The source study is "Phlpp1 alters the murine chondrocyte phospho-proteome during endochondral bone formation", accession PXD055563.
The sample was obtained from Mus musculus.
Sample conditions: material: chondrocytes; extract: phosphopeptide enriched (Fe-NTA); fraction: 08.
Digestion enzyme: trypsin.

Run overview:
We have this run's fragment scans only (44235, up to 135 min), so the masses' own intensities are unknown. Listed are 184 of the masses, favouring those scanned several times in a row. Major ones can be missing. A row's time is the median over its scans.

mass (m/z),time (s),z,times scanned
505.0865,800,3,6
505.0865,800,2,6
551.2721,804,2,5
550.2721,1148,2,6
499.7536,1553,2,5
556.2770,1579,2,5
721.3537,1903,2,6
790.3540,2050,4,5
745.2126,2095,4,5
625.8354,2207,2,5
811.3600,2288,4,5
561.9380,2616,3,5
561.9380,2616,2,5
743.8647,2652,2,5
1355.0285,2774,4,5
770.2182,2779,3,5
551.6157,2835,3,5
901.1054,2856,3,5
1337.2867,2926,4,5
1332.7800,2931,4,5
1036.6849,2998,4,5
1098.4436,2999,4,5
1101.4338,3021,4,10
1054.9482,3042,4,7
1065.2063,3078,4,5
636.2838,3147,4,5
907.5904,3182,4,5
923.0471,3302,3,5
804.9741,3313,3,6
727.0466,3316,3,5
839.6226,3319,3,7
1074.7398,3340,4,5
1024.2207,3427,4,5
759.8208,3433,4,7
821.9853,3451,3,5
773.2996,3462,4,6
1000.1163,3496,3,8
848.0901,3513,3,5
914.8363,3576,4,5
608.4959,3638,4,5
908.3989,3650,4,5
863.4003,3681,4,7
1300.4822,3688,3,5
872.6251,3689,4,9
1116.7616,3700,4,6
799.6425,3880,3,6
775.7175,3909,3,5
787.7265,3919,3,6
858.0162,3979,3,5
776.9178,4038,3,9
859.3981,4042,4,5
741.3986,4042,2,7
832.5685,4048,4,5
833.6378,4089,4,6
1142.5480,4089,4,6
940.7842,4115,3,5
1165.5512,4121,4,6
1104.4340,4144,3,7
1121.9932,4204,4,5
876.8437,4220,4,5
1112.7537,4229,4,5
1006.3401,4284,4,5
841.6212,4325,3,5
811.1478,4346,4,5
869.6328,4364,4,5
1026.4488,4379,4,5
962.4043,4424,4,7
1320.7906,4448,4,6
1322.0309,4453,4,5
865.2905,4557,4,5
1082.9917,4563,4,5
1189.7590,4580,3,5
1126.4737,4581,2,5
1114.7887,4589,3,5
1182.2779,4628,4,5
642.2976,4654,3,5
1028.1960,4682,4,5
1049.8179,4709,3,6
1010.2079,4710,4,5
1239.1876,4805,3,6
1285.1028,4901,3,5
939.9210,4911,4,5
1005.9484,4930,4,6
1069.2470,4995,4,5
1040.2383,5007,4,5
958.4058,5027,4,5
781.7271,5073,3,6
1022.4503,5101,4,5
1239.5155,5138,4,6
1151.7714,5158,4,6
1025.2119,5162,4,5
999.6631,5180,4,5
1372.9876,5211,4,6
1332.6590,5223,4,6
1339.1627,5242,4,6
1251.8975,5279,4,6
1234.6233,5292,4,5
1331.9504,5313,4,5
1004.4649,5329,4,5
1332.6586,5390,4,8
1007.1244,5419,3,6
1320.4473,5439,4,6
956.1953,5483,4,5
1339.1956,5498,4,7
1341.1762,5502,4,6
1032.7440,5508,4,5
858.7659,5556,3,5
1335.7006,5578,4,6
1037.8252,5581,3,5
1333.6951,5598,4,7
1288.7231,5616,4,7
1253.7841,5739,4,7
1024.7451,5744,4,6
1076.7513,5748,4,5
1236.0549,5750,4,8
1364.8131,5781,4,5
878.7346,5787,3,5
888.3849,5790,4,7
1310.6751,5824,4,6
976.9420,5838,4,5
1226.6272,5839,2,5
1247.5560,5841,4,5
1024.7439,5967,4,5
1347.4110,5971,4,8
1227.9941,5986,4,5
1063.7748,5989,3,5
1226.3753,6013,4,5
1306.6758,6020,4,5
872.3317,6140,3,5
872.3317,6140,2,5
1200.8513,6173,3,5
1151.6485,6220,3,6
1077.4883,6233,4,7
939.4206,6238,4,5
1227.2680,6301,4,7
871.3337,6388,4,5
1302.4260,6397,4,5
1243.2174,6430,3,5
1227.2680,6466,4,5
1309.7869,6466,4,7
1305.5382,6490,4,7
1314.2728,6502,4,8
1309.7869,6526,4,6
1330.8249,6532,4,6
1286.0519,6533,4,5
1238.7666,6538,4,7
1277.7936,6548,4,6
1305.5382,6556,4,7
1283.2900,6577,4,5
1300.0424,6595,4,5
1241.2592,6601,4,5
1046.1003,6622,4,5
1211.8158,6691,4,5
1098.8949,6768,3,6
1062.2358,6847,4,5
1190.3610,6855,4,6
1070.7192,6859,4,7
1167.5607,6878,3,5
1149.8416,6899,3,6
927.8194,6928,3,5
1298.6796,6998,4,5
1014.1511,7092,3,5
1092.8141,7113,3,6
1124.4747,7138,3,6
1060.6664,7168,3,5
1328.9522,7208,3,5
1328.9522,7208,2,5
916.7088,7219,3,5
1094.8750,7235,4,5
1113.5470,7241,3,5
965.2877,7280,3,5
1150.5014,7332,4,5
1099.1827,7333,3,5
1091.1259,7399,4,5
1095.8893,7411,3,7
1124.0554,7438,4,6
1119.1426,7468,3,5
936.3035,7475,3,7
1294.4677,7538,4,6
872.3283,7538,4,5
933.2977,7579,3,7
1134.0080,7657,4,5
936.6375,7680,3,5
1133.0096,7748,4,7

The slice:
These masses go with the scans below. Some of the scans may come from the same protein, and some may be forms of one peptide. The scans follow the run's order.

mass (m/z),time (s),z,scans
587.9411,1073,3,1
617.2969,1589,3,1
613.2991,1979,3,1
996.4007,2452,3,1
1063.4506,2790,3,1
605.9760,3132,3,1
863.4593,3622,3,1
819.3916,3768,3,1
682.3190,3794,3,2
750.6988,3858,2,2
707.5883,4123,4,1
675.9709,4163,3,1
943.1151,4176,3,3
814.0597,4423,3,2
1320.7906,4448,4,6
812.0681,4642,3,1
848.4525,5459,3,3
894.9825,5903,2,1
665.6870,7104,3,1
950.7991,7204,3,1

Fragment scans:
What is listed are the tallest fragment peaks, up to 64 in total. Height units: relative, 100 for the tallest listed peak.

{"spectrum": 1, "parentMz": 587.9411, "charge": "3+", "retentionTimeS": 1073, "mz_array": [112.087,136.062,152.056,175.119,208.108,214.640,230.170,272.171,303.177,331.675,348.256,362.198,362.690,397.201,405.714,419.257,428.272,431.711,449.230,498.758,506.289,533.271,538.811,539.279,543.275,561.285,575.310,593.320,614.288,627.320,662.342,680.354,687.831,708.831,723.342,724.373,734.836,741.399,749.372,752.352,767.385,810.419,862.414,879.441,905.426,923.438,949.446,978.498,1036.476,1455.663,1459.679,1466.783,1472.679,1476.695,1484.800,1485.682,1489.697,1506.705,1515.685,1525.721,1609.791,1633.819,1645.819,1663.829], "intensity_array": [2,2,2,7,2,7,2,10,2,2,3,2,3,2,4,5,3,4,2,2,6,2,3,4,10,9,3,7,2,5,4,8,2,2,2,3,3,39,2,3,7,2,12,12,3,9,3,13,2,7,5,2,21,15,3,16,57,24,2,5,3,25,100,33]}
Leading candidate: (tmtpro)-NSSSSSS(ph)PSERPR (prob. 99%)
Protein: Echinoderm microtubule-associated protein-like 3 (Eml3, Q8VC03)
Interpreted peaks:
175.119	y1
272.171	y2
428.272	y3
214.640	y3++
741.399	y6
419.257	b1
506.289	b2
593.320	b3
680.354	b4
767.385	b5
627.320	y5-NH3
724.373	y6-NH3
362.198	y6-H2O++
362.690	y6-NH3++
810.419	y7-H3PO4
405.714	y7-H3PO4++
449.230	y8-H3PO4++
575.310	b3-H2O
662.342	b4-H2O
749.372	b5-H2O
923.438	b7-H3PO4
112.087	Imm-R-NH3

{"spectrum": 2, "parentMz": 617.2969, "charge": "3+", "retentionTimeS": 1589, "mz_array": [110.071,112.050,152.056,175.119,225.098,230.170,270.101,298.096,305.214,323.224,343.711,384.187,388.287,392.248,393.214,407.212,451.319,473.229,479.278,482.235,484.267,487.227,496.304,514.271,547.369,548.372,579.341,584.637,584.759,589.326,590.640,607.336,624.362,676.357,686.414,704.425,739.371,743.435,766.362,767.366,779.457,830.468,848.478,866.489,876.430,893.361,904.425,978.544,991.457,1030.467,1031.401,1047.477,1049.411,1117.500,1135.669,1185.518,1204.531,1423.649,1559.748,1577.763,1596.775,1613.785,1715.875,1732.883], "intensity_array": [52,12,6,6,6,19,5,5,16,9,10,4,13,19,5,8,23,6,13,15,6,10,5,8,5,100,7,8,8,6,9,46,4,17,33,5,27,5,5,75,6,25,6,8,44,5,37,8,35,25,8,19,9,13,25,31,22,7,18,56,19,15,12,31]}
Leading candidate: (tmtpro)-SSQC(cam)HSGSS(ph)PK(tmtpro) (prob. 55%); (tmtpro)-SSQC(cam)HS(ph)GSSPK(tmtpro) (prob. 30%); (tmtpro)-SSQC(cam)HSGS(ph)SPK(tmtpro) (prob. 10%)
The fragments leave the site open.
Protein: NF-kappa-B-repressing factor (Nkrf, Q8BY02)
Interpreted peaks for the first candidate:
451.319	y1
548.372	y2
392.248	b1
479.278	b2
607.336	b3
767.366	b4
904.425	b5
991.457	b6
704.425	y4-H3PO4
848.478	y6-H3PO4
589.326	b3-H2O
487.227	b6-H2O++
1030.467	b7-H2O
1117.500	b8-H2O
1204.531	b9-H3PO4
579.341	a3
739.371	a4
876.430	a5
584.637	precursor-H3PO4+++
225.098	int. HS
270.101	int. C(cam)H-CO
298.096	int. C(cam)H
110.071	Imm-H
305.214	tag ion

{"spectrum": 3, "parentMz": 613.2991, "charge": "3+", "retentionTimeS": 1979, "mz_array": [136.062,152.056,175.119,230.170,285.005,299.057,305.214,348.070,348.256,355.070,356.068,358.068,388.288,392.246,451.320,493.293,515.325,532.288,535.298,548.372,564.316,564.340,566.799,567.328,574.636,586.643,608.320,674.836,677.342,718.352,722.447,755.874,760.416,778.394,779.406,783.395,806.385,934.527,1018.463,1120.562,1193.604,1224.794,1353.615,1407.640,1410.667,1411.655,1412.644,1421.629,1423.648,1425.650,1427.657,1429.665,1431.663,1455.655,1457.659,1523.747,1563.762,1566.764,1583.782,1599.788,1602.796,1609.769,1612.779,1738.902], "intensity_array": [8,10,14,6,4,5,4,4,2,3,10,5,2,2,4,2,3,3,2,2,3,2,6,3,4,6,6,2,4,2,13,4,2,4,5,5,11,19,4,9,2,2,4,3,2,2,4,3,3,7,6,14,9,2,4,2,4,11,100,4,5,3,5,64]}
Leading candidate: (tmtpro)-STDS(ph)EPDK(tmtpro)DR (prob. 99%)
Protein: Transcription factor HIVEP2 (Hivep2, Q3UHF7)
Interpreted peaks:
175.119	y1
722.447	y3
934.527	y5
532.288	y6++
392.246	b1
493.293	b2
608.320	b3
566.799	y7-H3PO4++
674.836	y9-H3PO4++
677.342	b4-H3PO4
806.385	b5-H3PO4
1018.463	b7-H3PO4
783.395	b9-H3PO4++
305.214	tag ion

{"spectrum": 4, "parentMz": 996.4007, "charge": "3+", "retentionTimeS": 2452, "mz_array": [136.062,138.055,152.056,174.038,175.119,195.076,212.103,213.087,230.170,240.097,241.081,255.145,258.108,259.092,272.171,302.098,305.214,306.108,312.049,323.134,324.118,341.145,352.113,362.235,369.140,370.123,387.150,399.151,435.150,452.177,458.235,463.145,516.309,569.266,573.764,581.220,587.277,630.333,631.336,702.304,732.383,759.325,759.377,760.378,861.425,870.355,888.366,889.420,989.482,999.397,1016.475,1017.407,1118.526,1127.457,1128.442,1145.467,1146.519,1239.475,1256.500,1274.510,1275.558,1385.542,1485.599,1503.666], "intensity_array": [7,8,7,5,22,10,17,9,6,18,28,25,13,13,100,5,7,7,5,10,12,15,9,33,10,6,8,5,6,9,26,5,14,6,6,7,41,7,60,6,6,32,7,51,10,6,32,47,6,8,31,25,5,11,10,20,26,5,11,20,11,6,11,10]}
Leading candidate: (tmtpro)-GPGDEEQEEET(ph)QEQEEGDEGEPR (prob. 99%)
Protein: E3 ubiquitin-protein ligase RNF167 (Rnf167, Q91XF4)
Interpreted peaks:
175.119	y1
272.171	y2
458.235	y4
587.277	y5
702.304	y6
759.325	y7
888.366	y8
1017.407	y9
1145.467	y10
1274.510	y11
362.235	b1
516.309	b3
631.336	b4
760.378	b5
889.420	b6
1146.519	b8
1275.558	b9
255.145	y2-NH3
569.266	y5-H2O
870.355	y8-H2O
999.397	y9-H2O
1127.457	y10-H2O
1128.442	y10-NH3
1256.500	y11-H2O
1385.542	y12-NH3
1485.599	y13-H3PO4
732.383	a5
861.425	a6
1118.526	a8
240.097	int. EQ-H2O
241.081	int. EE-H2O
258.108	int. EQ
259.092	int. EE
302.098	int. GDE
369.140	int. EEQ-H2O
387.150	int. EEQ
399.151	int. PGDE
305.214	tag ion

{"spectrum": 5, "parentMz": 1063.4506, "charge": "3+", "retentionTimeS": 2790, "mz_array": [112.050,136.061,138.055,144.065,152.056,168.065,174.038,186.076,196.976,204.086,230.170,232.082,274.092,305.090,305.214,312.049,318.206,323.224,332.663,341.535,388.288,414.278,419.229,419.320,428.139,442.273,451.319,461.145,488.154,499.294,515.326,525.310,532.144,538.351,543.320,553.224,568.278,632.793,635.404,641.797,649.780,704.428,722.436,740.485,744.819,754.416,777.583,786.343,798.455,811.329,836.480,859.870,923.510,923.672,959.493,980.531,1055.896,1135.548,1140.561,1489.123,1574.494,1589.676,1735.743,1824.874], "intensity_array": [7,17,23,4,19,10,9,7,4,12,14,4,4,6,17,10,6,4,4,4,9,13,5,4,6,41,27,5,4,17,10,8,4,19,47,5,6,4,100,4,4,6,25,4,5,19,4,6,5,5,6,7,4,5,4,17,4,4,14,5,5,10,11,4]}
Leading candidate: (tmtpro)-HTPNT(ph)SDNEGS(ph)DTEVC(cam)GSNSPSK(tmtpro) (prob. 55%); (tmtpro)-HTPNTS(ph)DNEGS(ph)DTEVC(cam)GSNSPSK(tmtpro) (prob. 20%); (tmtpro)-HTPNT(ph)S(ph)DNEGSDTEVC(cam)GSNSPSK(tmtpro) (prob. 15%)
The fragments leave the site open.
Protein: PDZ domain-containing protein 8 (Pdzd8, B9EJ80)
Interpreted peaks for the first candidate:
451.319	y1
538.351	y2
635.404	y3
318.206	y3++
722.436	y4
836.480	y5
923.510	y6
980.531	y7
1140.561	y8
442.273	b1
543.320	b2
754.416	b4
704.428	y4-H2O
525.310	b2-H2O
419.229	b5-H3PO4++
641.797	b9-H3PO4++
811.329	b12-H3PO4++
414.278	a1
515.326	a2
305.090	int. C(cam)GS
305.214	tag ion

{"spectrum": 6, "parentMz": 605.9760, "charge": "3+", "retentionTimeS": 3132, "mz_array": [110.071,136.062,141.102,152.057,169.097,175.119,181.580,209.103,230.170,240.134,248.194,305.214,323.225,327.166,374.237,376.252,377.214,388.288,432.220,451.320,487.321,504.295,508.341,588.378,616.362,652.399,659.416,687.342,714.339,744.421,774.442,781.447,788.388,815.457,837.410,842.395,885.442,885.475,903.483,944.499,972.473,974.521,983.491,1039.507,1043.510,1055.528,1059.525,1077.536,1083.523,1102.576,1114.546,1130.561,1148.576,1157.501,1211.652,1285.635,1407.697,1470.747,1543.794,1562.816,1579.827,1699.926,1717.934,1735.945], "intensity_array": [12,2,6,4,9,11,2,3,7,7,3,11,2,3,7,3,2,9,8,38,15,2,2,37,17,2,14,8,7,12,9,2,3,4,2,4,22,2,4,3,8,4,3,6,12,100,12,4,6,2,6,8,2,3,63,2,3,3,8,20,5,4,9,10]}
Leading candidate: (tmtpro)-S(ph)IEQAEDAHK(tmtpro) (prob. 99%)
Protein: Transcription factor HIVEP2 (Hivep2, Q3UHF7)
Interpreted peaks:
451.320	y1
588.378	y2
659.416	y3
774.442	y4
903.483	y5
974.521	y6
1102.576	y7
714.339	b3
842.395	b4
1157.501	b7
885.475	y5-H2O
487.321	b2-H3PO4
616.362	b3-H3PO4
744.421	b4-H3PO4
815.457	b5-H3PO4
944.499	b6-H3PO4
1059.525	b7-H3PO4
1130.561	b8-H3PO4
110.071	Imm-H
305.214	tag ion

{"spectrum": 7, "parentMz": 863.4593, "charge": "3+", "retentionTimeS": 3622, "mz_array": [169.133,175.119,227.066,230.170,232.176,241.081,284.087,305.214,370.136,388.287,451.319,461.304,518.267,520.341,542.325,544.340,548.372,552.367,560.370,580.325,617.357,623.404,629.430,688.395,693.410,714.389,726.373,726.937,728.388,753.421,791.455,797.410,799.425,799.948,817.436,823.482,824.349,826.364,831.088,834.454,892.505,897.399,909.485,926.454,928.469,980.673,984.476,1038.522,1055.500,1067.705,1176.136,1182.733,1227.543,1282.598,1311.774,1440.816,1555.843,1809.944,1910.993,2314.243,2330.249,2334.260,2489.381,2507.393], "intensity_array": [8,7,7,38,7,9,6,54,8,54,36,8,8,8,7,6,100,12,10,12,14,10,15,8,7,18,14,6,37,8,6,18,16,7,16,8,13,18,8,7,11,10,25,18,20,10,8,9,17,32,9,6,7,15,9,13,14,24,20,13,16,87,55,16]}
Leading candidate: (tmtpro)-SSTLTDEGAK(tmtpro)S(ph)AEATK(tmtpro) (prob. 90%)
Protein: AT-rich interactive domain-containing protein 1A (Arid1a, A2BH40)
Interpreted peaks:
451.319	y1
552.367	y2
623.404	y3
823.482	y5
580.325	b3
693.410	b4
909.485	b6
1038.522	b7
799.948	b10++
892.505	y6-H3PO4
726.937	y9-H3PO4++
791.455	y10-H3PO4++
834.454	b11-H3PO4++
305.214	tag ion

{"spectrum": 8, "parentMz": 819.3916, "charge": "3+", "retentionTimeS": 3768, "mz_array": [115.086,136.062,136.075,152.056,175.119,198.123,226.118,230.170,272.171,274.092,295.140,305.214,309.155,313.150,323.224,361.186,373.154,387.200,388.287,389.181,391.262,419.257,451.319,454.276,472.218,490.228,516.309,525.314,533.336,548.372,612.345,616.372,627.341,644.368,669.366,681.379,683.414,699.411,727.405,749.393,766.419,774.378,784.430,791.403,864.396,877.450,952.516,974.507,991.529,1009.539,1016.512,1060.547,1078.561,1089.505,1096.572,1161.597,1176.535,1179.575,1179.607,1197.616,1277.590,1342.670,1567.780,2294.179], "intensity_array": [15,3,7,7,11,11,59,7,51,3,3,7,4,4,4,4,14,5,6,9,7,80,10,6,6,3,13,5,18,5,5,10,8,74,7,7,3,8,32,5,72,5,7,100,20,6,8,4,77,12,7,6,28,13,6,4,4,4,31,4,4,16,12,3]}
Leading candidate: (tmtpro)-NPQM(ox)PQYTSPQPGSALS(ph)PR (prob. 99%)
Protein: AT-rich interactive domain-containing protein 1A (Arid1a, A2BH40)
Interpreted peaks:
175.119	y1
272.171	y2
864.396	y8
1089.505	y10
1176.535	y11
1277.590	y12
419.257	b1
516.309	b2
644.368	b3
791.403	b4
1016.512	b6
1179.575	b7
454.276	y4-H3PO4
525.314	y5-H3PO4
612.345	y6-H3PO4
669.366	y7-H3PO4
766.419	y8-H3PO4
991.529	y10-H3PO4
1078.561	y11-H3PO4
1179.607	y12-H3PO4
1342.670	y13-H3PO4
1567.780	y15-H3PO4
627.341	b3-NH3
727.405	b4-CH4SO
774.378	b4-NH3
952.516	b6-CH4SO
391.262	a1
616.372	a3
198.123	int. PQ-CO
226.118	int. PQ
295.140	int. SPQ-H2O
313.150	int. SPQ
373.154	int. PQM(ox)
389.181	int. PQY
490.228	int. PQYT
136.075	Imm-Y
305.214	tag ion

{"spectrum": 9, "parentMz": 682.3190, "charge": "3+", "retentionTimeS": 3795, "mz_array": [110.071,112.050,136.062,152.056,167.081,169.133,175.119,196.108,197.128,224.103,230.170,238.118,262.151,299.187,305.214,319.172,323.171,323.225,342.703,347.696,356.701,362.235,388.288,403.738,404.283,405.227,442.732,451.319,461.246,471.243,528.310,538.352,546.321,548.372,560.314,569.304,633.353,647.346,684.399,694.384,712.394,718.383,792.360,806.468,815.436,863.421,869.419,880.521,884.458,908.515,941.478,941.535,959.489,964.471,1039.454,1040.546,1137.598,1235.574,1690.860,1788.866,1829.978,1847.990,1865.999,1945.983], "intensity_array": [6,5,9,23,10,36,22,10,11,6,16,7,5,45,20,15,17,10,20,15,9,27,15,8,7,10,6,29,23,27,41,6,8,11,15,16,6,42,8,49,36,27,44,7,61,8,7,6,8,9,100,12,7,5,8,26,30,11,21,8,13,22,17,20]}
Leading candidate: (tmtpro)-GPS(ph)PSPVGS(ph)PASVAQSR (prob. 55%); (tmtpro)-GPSPS(ph)PVGS(ph)PASVAQSR (prob. 45%)
The fragments leave the site open.
Protein: AT-rich interactive domain-containing protein 1A (Arid1a, A2BH40)
Interpreted peaks for the first candidate:
175.119	y1
262.151	y2
461.246	y4
560.314	y5
647.346	y6
718.383	y7
815.436	y8
1039.454	y10
1235.574	y12
362.235	b1
884.458	y9-H3PO4
442.732	y9-H3PO4++
941.478	y10-H3PO4
471.243	y10-H3PO4++
1040.546	y11-H3PO4
1137.598	y12-H3PO4
569.304	y12-H3PO4++
528.310	b3-H3PO4
712.394	b5-H3PO4
792.360	b5-H2O
908.515	b7-H3PO4
169.133	int. PV-CO
197.128	int. PV
305.214	tag ion

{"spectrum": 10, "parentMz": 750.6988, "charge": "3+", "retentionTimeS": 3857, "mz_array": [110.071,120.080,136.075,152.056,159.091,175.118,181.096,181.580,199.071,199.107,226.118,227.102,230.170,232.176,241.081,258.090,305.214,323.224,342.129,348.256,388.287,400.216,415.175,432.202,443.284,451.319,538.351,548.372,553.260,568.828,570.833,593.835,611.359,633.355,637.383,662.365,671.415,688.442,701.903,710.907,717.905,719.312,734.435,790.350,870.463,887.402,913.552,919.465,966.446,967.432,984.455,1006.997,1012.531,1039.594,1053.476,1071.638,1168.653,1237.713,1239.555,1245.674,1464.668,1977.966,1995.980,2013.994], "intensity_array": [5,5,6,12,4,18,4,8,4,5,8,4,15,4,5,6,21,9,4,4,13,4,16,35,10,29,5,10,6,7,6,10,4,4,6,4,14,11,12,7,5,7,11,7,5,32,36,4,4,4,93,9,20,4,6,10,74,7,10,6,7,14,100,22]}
Leading candidate: (tmtpro)-RVQPQWS(ph)PPAGTEPC(cam)R (prob. 99%)
Protein: Cysteine--tRNA ligase, cytoplasmic (Cars1, Q9ER72)
Interpreted peaks:
175.118	y1
432.202	y3
719.312	y6
790.350	y7
887.402	y8
984.455	y9
688.442	b3
913.552	b5
415.175	y3-NH3
966.446	y9-H2O
967.432	y9-NH3
1053.476	y10-H3PO4
1239.555	y11-H3PO4
1464.668	y13-H3PO4
671.415	b3-NH3
1168.653	b7-H3PO4
633.355	b8-H3PO4++
199.107	int. EP-CO
226.118	int. QP
227.102	int. EP
258.090	int. PC(cam)
553.260	int. PPAGTE
159.091	Imm-W
305.214	tag ion

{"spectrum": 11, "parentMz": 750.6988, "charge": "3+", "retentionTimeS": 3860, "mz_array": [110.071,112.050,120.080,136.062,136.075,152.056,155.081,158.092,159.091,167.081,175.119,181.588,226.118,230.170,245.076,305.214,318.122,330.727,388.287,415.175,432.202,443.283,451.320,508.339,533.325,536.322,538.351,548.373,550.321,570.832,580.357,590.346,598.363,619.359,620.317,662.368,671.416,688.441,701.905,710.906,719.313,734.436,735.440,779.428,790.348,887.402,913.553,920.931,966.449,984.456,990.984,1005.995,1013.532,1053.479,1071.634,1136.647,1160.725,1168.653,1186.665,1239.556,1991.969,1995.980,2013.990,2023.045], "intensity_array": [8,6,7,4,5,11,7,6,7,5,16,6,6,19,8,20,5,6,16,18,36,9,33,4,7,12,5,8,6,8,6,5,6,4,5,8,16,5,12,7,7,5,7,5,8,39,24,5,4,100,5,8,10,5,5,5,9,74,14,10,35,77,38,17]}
The same precursor as scan 10 and at about the same time. The peaks in common include that scan's b3, b5, y1, y3, y6, y7, y8 and y9.
Leading candidate: (tmtpro)-RVQPQWS(ph)PPAGTEPC(cam)R (prob. 99%)
Protein: Cysteine--tRNA ligase, cytoplasmic (Cars1, Q9ER72)
Interpreted peaks:
175.119	y1
432.202	y3
719.313	y6
790.348	y7
887.402	y8
984.456	y9
688.441	b3
913.553	b5
550.321	b6++
158.092	y1-NH3
318.122	y2-NH3
415.175	y3-NH3
966.449	y9-H2O
1053.479	y10-H3PO4
1239.556	y11-H3PO4
671.416	b3-NH3
1168.653	b7-H3PO4
226.118	int. QP
159.091	Imm-W
305.214	tag ion

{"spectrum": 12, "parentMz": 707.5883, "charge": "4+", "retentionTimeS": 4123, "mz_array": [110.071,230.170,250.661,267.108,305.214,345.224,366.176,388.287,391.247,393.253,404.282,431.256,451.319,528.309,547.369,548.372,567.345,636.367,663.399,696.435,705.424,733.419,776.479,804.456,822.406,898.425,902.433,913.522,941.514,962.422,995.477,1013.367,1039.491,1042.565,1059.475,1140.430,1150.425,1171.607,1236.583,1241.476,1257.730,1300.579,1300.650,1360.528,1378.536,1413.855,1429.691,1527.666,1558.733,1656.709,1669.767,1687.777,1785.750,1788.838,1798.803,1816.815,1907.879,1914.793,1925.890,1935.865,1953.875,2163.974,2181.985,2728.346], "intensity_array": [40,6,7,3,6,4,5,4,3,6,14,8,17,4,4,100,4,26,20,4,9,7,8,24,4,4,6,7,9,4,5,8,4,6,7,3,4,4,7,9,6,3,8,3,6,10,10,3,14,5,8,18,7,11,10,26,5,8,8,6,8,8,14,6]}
Leading candidate: (tmtpro)-VYS(ph)PAHTEEEEEEHLDPK(tmtpro) (prob. 99%)
Protein: AT-rich interactive domain-containing protein 1A (Arid1a, A2BH40)
Interpreted peaks:
451.319	y1
548.372	y2
663.399	y3
776.479	y4
1788.838	y12
1925.890	y13
404.282	b1
567.345	b2
902.433	b5
1039.491	b6
1527.666	b10
1656.709	b11
1785.750	b12
1914.793	b13
1907.879	y13-H2O
636.367	b3-H3PO4
733.419	b4-H3PO4
804.456	b5-H3PO4
941.514	b6-H3PO4
1816.815	b13-H3PO4
1953.875	b14-H3PO4
2181.985	b16-H3PO4
267.108	int. EH
366.176	int. HLD
110.071	Imm-H
305.214	tag ion

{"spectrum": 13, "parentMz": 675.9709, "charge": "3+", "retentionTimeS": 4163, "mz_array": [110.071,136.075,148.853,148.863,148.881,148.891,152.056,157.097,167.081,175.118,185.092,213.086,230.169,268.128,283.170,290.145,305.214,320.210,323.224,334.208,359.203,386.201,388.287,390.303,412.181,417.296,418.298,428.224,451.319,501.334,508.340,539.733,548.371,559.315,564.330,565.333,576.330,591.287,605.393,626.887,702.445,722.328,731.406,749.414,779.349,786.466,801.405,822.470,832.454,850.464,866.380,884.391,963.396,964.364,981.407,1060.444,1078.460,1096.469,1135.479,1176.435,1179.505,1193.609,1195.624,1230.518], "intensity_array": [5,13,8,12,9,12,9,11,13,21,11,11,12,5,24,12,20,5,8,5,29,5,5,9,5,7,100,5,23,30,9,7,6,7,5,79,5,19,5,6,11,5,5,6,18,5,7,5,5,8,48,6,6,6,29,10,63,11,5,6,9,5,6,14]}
Leading candidate: (tmtpro)-LM(ox)PSTPDSGMYS(ph)PSR (prob. 98%)
Protein: AT-rich interactive domain-containing protein 1A (Arid1a, A2BH40)
Interpreted peaks:
175.118	y1
359.203	y3
964.364	y8
1176.435	y10
418.298	b1
565.333	b2
749.414	b4
850.464	b5
428.224	y4-H3PO4
591.287	y5-H3PO4
722.328	y6-H3PO4
779.349	y7-H3PO4
866.380	y8-H3PO4
981.407	y9-H3PO4
1078.460	y10-H3PO4
539.733	y10-H3PO4++
1179.505	y11-H3PO4
501.334	b2-CH4SO
731.406	b4-H2O
786.466	b5-CH4SO
832.454	b5-H2O
390.303	a1
822.470	a5
157.097	int. PS-CO
167.081	int. PS-H2O
185.092	int. PS
213.086	int. PD
136.075	Imm-Y
305.214	tag ion

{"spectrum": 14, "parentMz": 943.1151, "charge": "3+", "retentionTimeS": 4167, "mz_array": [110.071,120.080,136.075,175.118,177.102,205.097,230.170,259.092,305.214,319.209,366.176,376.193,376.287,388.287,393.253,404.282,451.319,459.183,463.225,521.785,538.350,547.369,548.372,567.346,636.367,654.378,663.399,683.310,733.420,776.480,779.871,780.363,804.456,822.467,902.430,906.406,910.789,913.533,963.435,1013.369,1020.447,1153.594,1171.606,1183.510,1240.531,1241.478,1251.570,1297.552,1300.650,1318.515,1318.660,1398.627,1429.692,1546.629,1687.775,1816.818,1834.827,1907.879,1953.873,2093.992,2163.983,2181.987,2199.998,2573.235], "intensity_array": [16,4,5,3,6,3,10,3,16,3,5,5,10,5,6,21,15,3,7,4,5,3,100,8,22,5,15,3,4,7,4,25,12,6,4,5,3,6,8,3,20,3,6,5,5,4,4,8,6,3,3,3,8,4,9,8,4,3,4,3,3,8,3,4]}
Same neutral mass as scan 12, in a different charge state. The peaks in common include that scan's b1, b2, b5, y1, y2, y3 and y4.
Leading candidate: (tmtpro)-VYS(ph)PAHTEEEEEEHLDPK(tmtpro) (prob. 95%)
Protein: AT-rich interactive domain-containing protein 1A (Arid1a, A2BH40)
Interpreted peaks:
451.319	y1
548.372	y2
663.399	y3
776.480	y4
913.533	y5
1171.606	y7
1300.650	y8
1429.692	y9
779.871	y10++
1687.775	y11
2093.992	y15
404.282	b1
567.346	b2
902.430	b5
1398.627	b9
1907.879	y13-H2O
636.367	b3-H3PO4
733.420	b4-H3PO4
804.456	b5-H3PO4
521.785	b7-H3PO4++
1251.570	b8-H2O
1816.818	b13-H3PO4
1953.873	b14-H3PO4
2181.987	b16-H3PO4
376.287	a1
259.092	int. EE
366.176	int. HLD
463.225	int. HLDP
110.071	Imm-H
136.075	Imm-Y
305.214	tag ion

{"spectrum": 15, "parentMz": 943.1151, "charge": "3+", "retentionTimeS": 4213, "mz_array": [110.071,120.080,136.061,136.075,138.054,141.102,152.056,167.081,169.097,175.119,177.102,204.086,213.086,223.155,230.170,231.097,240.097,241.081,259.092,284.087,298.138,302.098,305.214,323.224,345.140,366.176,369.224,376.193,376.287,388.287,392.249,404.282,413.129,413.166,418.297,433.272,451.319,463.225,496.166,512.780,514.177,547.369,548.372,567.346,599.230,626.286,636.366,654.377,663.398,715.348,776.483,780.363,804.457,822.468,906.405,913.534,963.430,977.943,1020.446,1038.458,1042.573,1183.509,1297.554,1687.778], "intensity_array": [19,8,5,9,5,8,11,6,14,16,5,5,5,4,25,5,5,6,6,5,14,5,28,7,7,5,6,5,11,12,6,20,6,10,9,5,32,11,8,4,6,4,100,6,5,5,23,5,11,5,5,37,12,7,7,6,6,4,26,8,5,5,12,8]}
Same precursor as scan 14. A modification may sit on another residue here, which would move the fragments between the two sites. The peaks in common include that scan's b1, b2, y1, y2, y3, y4 and y5.
Leading candidate: (tmtpro)-VYSPAHT(ph)EEEEEEHLDPK(tmtpro) (prob. 75%); (tmtpro)-VYS(ph)PAHTEEEEEEHLDPK(tmtpro) (prob. 25%)
The fragments leave the site open.
Protein: AT-rich interactive domain-containing protein 1A (Arid1a, A2BH40)
Interpreted peaks for the first candidate:
451.319	y1
548.372	y2
663.398	y3
776.483	y4
913.534	y5
404.282	b1
567.346	b2
654.377	b3
822.468	b5
636.366	b3-H2O
804.457	b5-H2O
626.286	b8-H2O++
376.287	a1
141.102	int. PA-CO
169.097	int. PA
213.086	int. DP
231.097	int. EE-CO
241.081	int. EE-H2O
259.092	int. EE
366.176	int. HLD
110.071	Imm-H
136.075	Imm-Y
305.214	tag ion

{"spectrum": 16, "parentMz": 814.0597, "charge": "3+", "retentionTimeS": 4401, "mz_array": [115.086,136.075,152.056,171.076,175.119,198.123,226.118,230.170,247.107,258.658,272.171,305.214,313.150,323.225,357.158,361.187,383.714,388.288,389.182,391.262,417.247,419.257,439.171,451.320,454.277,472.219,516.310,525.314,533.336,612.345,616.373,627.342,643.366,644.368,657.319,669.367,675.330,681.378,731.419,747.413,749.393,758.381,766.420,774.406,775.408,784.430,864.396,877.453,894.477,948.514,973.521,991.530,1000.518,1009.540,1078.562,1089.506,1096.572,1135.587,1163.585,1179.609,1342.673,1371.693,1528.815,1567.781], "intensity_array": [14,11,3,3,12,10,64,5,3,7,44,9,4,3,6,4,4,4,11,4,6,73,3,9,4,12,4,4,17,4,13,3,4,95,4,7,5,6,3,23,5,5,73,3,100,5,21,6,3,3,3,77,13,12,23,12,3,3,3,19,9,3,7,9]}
Relative to scan 8, the neutral mass is about 16.00 Da lighter. The peaks in common include scan 8's b1, b2, b3, y1, y2, y8 and y10. Shifted by that mass: scan 8's b4 to 775.408, b6 to 1000.518, b7 to 1163.585.
Leading candidate: (tmtpro)-NPQMPQYTSPQPGSALS(ph)PR (prob. 99%)
Protein: AT-rich interactive domain-containing protein 1A (Arid1a, A2BH40)
Interpreted peaks:
175.119	y1
272.171	y2
439.171	y3
864.396	y8
1089.506	y10
419.257	b1
516.310	b2
644.368	b3
775.408	b4
1000.518	b6
1163.585	b7
454.277	y4-H3PO4
525.314	y5-H3PO4
612.345	y6-H3PO4
669.367	y7-H3PO4
766.420	y8-H3PO4
383.714	y8-H3PO4++
894.477	y9-H3PO4
991.530	y10-H3PO4
1078.562	y11-H3PO4
1179.609	y12-H3PO4
1342.673	y13-H3PO4
1567.781	y15-H3PO4
627.342	b3-NH3
758.381	b4-NH3
391.262	a1
616.373	a3
747.413	a4
1135.587	a7
198.123	int. PQ-CO
226.118	int. PQ
313.150	int. SPQ
357.158	int. PQM
389.182	int. PQY
136.075	Imm-Y
305.214	tag ion

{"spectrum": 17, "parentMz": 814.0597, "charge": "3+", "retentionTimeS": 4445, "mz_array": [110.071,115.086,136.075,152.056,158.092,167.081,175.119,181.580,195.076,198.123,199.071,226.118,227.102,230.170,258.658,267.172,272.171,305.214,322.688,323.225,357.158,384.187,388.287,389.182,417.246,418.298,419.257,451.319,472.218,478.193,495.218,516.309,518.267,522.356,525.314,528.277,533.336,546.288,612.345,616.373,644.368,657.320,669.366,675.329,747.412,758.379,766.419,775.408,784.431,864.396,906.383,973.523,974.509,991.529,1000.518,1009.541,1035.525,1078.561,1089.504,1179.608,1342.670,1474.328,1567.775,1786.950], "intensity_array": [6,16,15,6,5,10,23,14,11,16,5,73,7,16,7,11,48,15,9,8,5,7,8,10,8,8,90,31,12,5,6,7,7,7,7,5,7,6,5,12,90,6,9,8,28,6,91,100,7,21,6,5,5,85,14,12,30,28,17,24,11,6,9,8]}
Same precursor as scan 16. Recurring here: that scan's b2, b3, b4, b6, y1, y2, y8 and y10.
Leading candidate: (tmtpro)-NPQMPQYTSPQPGSALS(ph)PR (prob. 98%)
Protein: AT-rich interactive domain-containing protein 1A (Arid1a, A2BH40)
Interpreted peaks:
175.119	y1
272.171	y2
864.396	y8
1089.504	y10
419.257	b1
516.309	b2
644.368	b3
775.408	b4
1000.518	b6
158.092	y1-NH3
525.314	y5-H3PO4
612.345	y6-H3PO4
669.366	y7-H3PO4
766.419	y8-H3PO4
991.529	y10-H3PO4
1078.561	y11-H3PO4
1179.608	y12-H3PO4
1342.670	y13-H3PO4
1567.775	y15-H3PO4
758.379	b4-NH3
616.373	a3
747.412	a4
198.123	int. PQ-CO
226.118	int. PQ
357.158	int. PQM
389.182	int. PQY
136.075	Imm-Y
305.214	tag ion

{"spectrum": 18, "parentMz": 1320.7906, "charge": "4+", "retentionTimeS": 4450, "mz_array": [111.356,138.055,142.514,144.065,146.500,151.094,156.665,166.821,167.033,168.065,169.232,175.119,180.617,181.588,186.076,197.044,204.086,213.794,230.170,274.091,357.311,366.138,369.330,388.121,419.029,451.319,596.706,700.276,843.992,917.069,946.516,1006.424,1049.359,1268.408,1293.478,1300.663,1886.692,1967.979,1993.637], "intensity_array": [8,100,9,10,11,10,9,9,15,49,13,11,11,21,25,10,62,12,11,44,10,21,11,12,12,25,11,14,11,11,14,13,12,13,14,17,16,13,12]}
Leading candidate: no peptide assigned

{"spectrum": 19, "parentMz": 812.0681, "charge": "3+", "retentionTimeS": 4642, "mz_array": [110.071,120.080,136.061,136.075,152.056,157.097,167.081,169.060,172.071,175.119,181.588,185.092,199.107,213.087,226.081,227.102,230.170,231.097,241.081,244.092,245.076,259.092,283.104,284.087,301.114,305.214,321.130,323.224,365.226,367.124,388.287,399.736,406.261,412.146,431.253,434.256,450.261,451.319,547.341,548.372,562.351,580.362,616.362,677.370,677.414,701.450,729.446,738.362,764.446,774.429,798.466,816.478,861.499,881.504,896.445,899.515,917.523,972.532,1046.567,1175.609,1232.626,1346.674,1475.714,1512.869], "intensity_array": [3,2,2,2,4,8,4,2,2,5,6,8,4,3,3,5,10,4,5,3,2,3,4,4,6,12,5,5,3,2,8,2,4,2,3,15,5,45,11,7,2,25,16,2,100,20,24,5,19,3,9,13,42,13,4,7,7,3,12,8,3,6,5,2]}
Leading candidate: (tmtpro)-ELS(ph)LSTEEGNEPSPEK(tmtpro) (prob. 98%)
Protein: Transcription factor HIVEP2 (Hivep2, Q3UHF7)
Interpreted peaks:
451.319	y1
580.362	y2
677.414	y3
764.446	y4
861.499	y5
431.253	y5++
434.256	b1
547.341	b2
562.351	y2-H2O
972.532	y6-H2O
616.362	b3-H3PO4
729.446	b4-H3PO4
816.478	b5-H3PO4
896.445	b5-H2O
917.523	b6-H3PO4
1046.567	b7-H3PO4
1175.609	b8-H3PO4
1232.626	b9-H3PO4
1346.674	b10-H3PO4
1475.714	b11-H3PO4
406.261	a1
157.097	int. PS-CO
167.081	int. PS-H2O
172.071	int. GN
185.092	int. PS
199.107	int. EP-CO
213.087	int. TE-H2O
226.081	int. NE-H2O
227.102	int. EP
231.097	int. TE
241.081	int. EE-H2O
244.092	int. NE
259.092	int. EE
283.104	int. EGN-H2O
301.114	int. EGN
305.214	tag ion

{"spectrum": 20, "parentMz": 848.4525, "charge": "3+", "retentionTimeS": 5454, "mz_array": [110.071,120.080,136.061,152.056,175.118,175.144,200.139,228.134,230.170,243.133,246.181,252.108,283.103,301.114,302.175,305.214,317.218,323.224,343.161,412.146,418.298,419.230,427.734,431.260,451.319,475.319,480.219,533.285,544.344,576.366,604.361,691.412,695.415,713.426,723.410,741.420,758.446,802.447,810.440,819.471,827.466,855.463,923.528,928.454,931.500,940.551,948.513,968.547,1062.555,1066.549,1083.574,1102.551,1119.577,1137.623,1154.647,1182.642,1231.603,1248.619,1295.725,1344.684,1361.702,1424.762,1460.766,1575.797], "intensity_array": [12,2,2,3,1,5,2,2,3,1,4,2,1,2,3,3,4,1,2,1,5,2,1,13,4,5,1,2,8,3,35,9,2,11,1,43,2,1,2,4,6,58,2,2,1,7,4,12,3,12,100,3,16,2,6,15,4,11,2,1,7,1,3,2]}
Leading candidate: (tmtpro)-INYTYMLTRC(cam)IQAC(cam)K(tmtpro) (prob. 95%)
Protein: NF-kappa-B-repressing factor (Nkrf, Q8BY02)
Interpreted peaks:
451.319	y1
810.440	y4
923.528	y5
1083.574	y6
418.298	b1
695.415	b3
1460.766	b9
931.500	b12++
1066.549	y6-NH3
305.214	tag ion

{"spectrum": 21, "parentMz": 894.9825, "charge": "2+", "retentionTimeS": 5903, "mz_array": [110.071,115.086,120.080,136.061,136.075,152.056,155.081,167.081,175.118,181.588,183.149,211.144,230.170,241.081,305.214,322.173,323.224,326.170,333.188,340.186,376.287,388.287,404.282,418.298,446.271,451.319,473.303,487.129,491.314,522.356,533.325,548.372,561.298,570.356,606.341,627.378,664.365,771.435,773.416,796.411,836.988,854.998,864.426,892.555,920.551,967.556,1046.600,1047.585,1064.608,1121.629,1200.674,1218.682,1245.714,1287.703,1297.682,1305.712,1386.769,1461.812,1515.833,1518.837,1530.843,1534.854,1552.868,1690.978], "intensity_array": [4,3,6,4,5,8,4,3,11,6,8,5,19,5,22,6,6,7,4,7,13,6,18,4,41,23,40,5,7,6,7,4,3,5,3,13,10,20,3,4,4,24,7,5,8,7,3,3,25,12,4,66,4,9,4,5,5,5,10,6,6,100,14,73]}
Leading candidate: (tmtpro)-VS(ph)PGPPVPLDIASR (prob. 99%)
Protein: Transcription factor HIVEP2 (Hivep2, Q3UHF7)
Interpreted peaks:
175.118	y1
333.188	y3
446.271	y4
561.298	y5
771.435	y7
967.556	y9
1064.608	y10
1121.629	y11
1218.682	y12
404.282	b1
1046.600	y10-H2O
1047.585	y10-NH3
1200.674	y12-H2O
1287.703	y13-H3PO4
473.303	b2-H3PO4
570.356	b3-H3PO4
627.378	b4-H3PO4
920.551	b7-H3PO4
1245.714	b10-H3PO4
376.287	a1
326.170	int. PLD
305.214	tag ion

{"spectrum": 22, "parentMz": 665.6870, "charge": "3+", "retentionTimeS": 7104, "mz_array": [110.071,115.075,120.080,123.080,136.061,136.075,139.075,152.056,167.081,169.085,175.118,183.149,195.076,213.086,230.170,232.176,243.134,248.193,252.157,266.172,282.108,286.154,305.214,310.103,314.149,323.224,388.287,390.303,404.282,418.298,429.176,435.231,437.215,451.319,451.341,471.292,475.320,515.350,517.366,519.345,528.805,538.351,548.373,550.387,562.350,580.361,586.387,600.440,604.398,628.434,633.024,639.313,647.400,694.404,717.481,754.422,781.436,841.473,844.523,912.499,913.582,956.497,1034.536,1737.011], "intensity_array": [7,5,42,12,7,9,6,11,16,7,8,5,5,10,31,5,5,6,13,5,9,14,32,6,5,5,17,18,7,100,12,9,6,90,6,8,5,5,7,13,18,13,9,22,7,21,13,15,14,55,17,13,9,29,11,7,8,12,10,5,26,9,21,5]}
Leading candidate: (tmtpro)-IPLFS(ph)PDFNEK(tmtpro) (prob. 99%)
Protein: Zinc phosphodiesterase ELAC protein 2 (Elac2, Q80Y81)
Interpreted peaks:
451.319	y1
580.361	y2
694.404	y3
841.473	y4
956.497	y5
418.298	b1
515.350	b2
628.434	b3
562.350	y2-H2O
844.523	b5-H3PO4
390.303	a1
600.440	a3
633.024	precursor-H3PO4+++
213.086	int. PD
120.080	Imm-F
305.214	tag ion

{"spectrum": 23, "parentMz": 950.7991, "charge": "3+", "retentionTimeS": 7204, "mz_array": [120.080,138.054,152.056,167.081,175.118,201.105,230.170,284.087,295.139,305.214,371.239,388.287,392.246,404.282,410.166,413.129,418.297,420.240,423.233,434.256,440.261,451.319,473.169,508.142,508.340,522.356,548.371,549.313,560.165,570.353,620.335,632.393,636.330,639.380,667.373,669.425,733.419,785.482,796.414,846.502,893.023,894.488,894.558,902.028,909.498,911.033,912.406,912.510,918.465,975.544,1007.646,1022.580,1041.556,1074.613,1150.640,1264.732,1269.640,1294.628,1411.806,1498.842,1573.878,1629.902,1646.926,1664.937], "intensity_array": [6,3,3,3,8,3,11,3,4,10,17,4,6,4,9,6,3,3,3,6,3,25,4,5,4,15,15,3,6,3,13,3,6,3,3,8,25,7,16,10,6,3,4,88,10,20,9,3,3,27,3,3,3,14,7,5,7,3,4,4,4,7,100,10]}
Leading candidate: (tmtpro)-EWLIEVPGS(ph)ADPMEDQFAK(tmtpro) (prob. 99%)
Protein: Ribosome biogenesis regulatory protein homolog (Rrs1, Q9CYH6)
Interpreted peaks:
451.319	y1
522.356	y2
669.425	y3
912.510	y5
1041.556	y6
1269.640	y8
434.256	b1
620.335	b2
733.419	b3
846.502	b4
975.544	b5
1074.613	b6
473.169	int. DPME
508.142	int. PGS(ph)AD
120.080	Imm-F
305.214	tag ion

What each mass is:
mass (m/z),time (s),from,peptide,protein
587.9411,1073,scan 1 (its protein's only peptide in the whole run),(tmtpro)-NSSSSSS(ph)PSERPR,Eml3 (rests on one peptide)
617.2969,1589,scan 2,(tmtpro)-SSQC(cam)HSGSS(ph)PK(tmtpro) (site uncertain),Nkrf
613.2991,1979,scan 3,(tmtpro)-STDS(ph)EPDK(tmtpro)DR,Hivep2
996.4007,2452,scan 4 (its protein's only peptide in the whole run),(tmtpro)-GPGDEEQEEET(ph)QEQEEGDEGEPR,Rnf167 (rests on one peptide)
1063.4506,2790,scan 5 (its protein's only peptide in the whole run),(tmtpro)-HTPNT(ph)SDNEGS(ph)DTEVC(cam)GSNSPSK(tmtpro) (site uncertain),Pdzd8 (rests on one peptide)
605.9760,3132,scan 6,(tmtpro)-S(ph)IEQAEDAHK(tmtpro),Hivep2
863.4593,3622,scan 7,(tmtpro)-SSTLTDEGAK(tmtpro)S(ph)AEATK(tmtpro),Arid1a
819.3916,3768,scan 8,(tmtpro)-NPQM(ox)PQYTSPQPGSALS(ph)PR,Arid1a
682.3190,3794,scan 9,(tmtpro)-GPS(ph)PSPVGS(ph)PASVAQSR (site uncertain),Arid1a
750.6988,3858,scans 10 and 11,(tmtpro)-RVQPQWS(ph)PPAGTEPC(cam)R,Cars1
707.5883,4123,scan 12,(tmtpro)-VYS(ph)PAHTEEEEEEHLDPK(tmtpro),Arid1a
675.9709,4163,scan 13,(tmtpro)-LM(ox)PSTPDSGMYS(ph)PSR,Arid1a
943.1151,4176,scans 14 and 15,(tmtpro)-VYS(ph)PAHTEEEEEEHLDPK(tmtpro),Arid1a
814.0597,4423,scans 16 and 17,(tmtpro)-NPQMPQYTSPQPGSALS(ph)PR,Arid1a
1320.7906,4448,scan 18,not assigned,-
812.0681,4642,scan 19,(tmtpro)-ELS(ph)LSTEEGNEPSPEK(tmtpro),Hivep2
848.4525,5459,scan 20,(tmtpro)-INYTYMLTRC(cam)IQAC(cam)K(tmtpro),Nkrf
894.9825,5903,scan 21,(tmtpro)-VS(ph)PGPPVPLDIASR,Hivep2
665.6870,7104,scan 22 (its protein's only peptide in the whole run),(tmtpro)-IPLFS(ph)PDFNEK(tmtpro),Elac2 (rests on one peptide)
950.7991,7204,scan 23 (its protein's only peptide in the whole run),(tmtpro)-EWLIEVPGS(ph)ADPMEDQFAK(tmtpro),Rrs1 (rests on one peptide)

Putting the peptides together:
- Scans 2 and 20: 2 peptides of NF-kappa-B-repressing factor (Nkrf, Q8BY02). These scans cover residues 197-211 and 421-431 of its 690 residues.
- Scans 3, 6, 19 and 21: 4 peptides of Transcription factor HIVEP2 (Hivep2, Q3UHF7). These scans cover residues 169-178, 295-308, 1990-1999 and 2411-2426 of its 2430 residues.
- Scans 7, 8, 9, 12, 13, 14, 15, 16 and 17: 5 peptides of AT-rich interactive domain-containing protein 1A (Arid1a, A2BH40). These scans cover residues 695-711, 757-775, 1310-1324, 1754-1771 and 1917-1932 of its 2283 residues.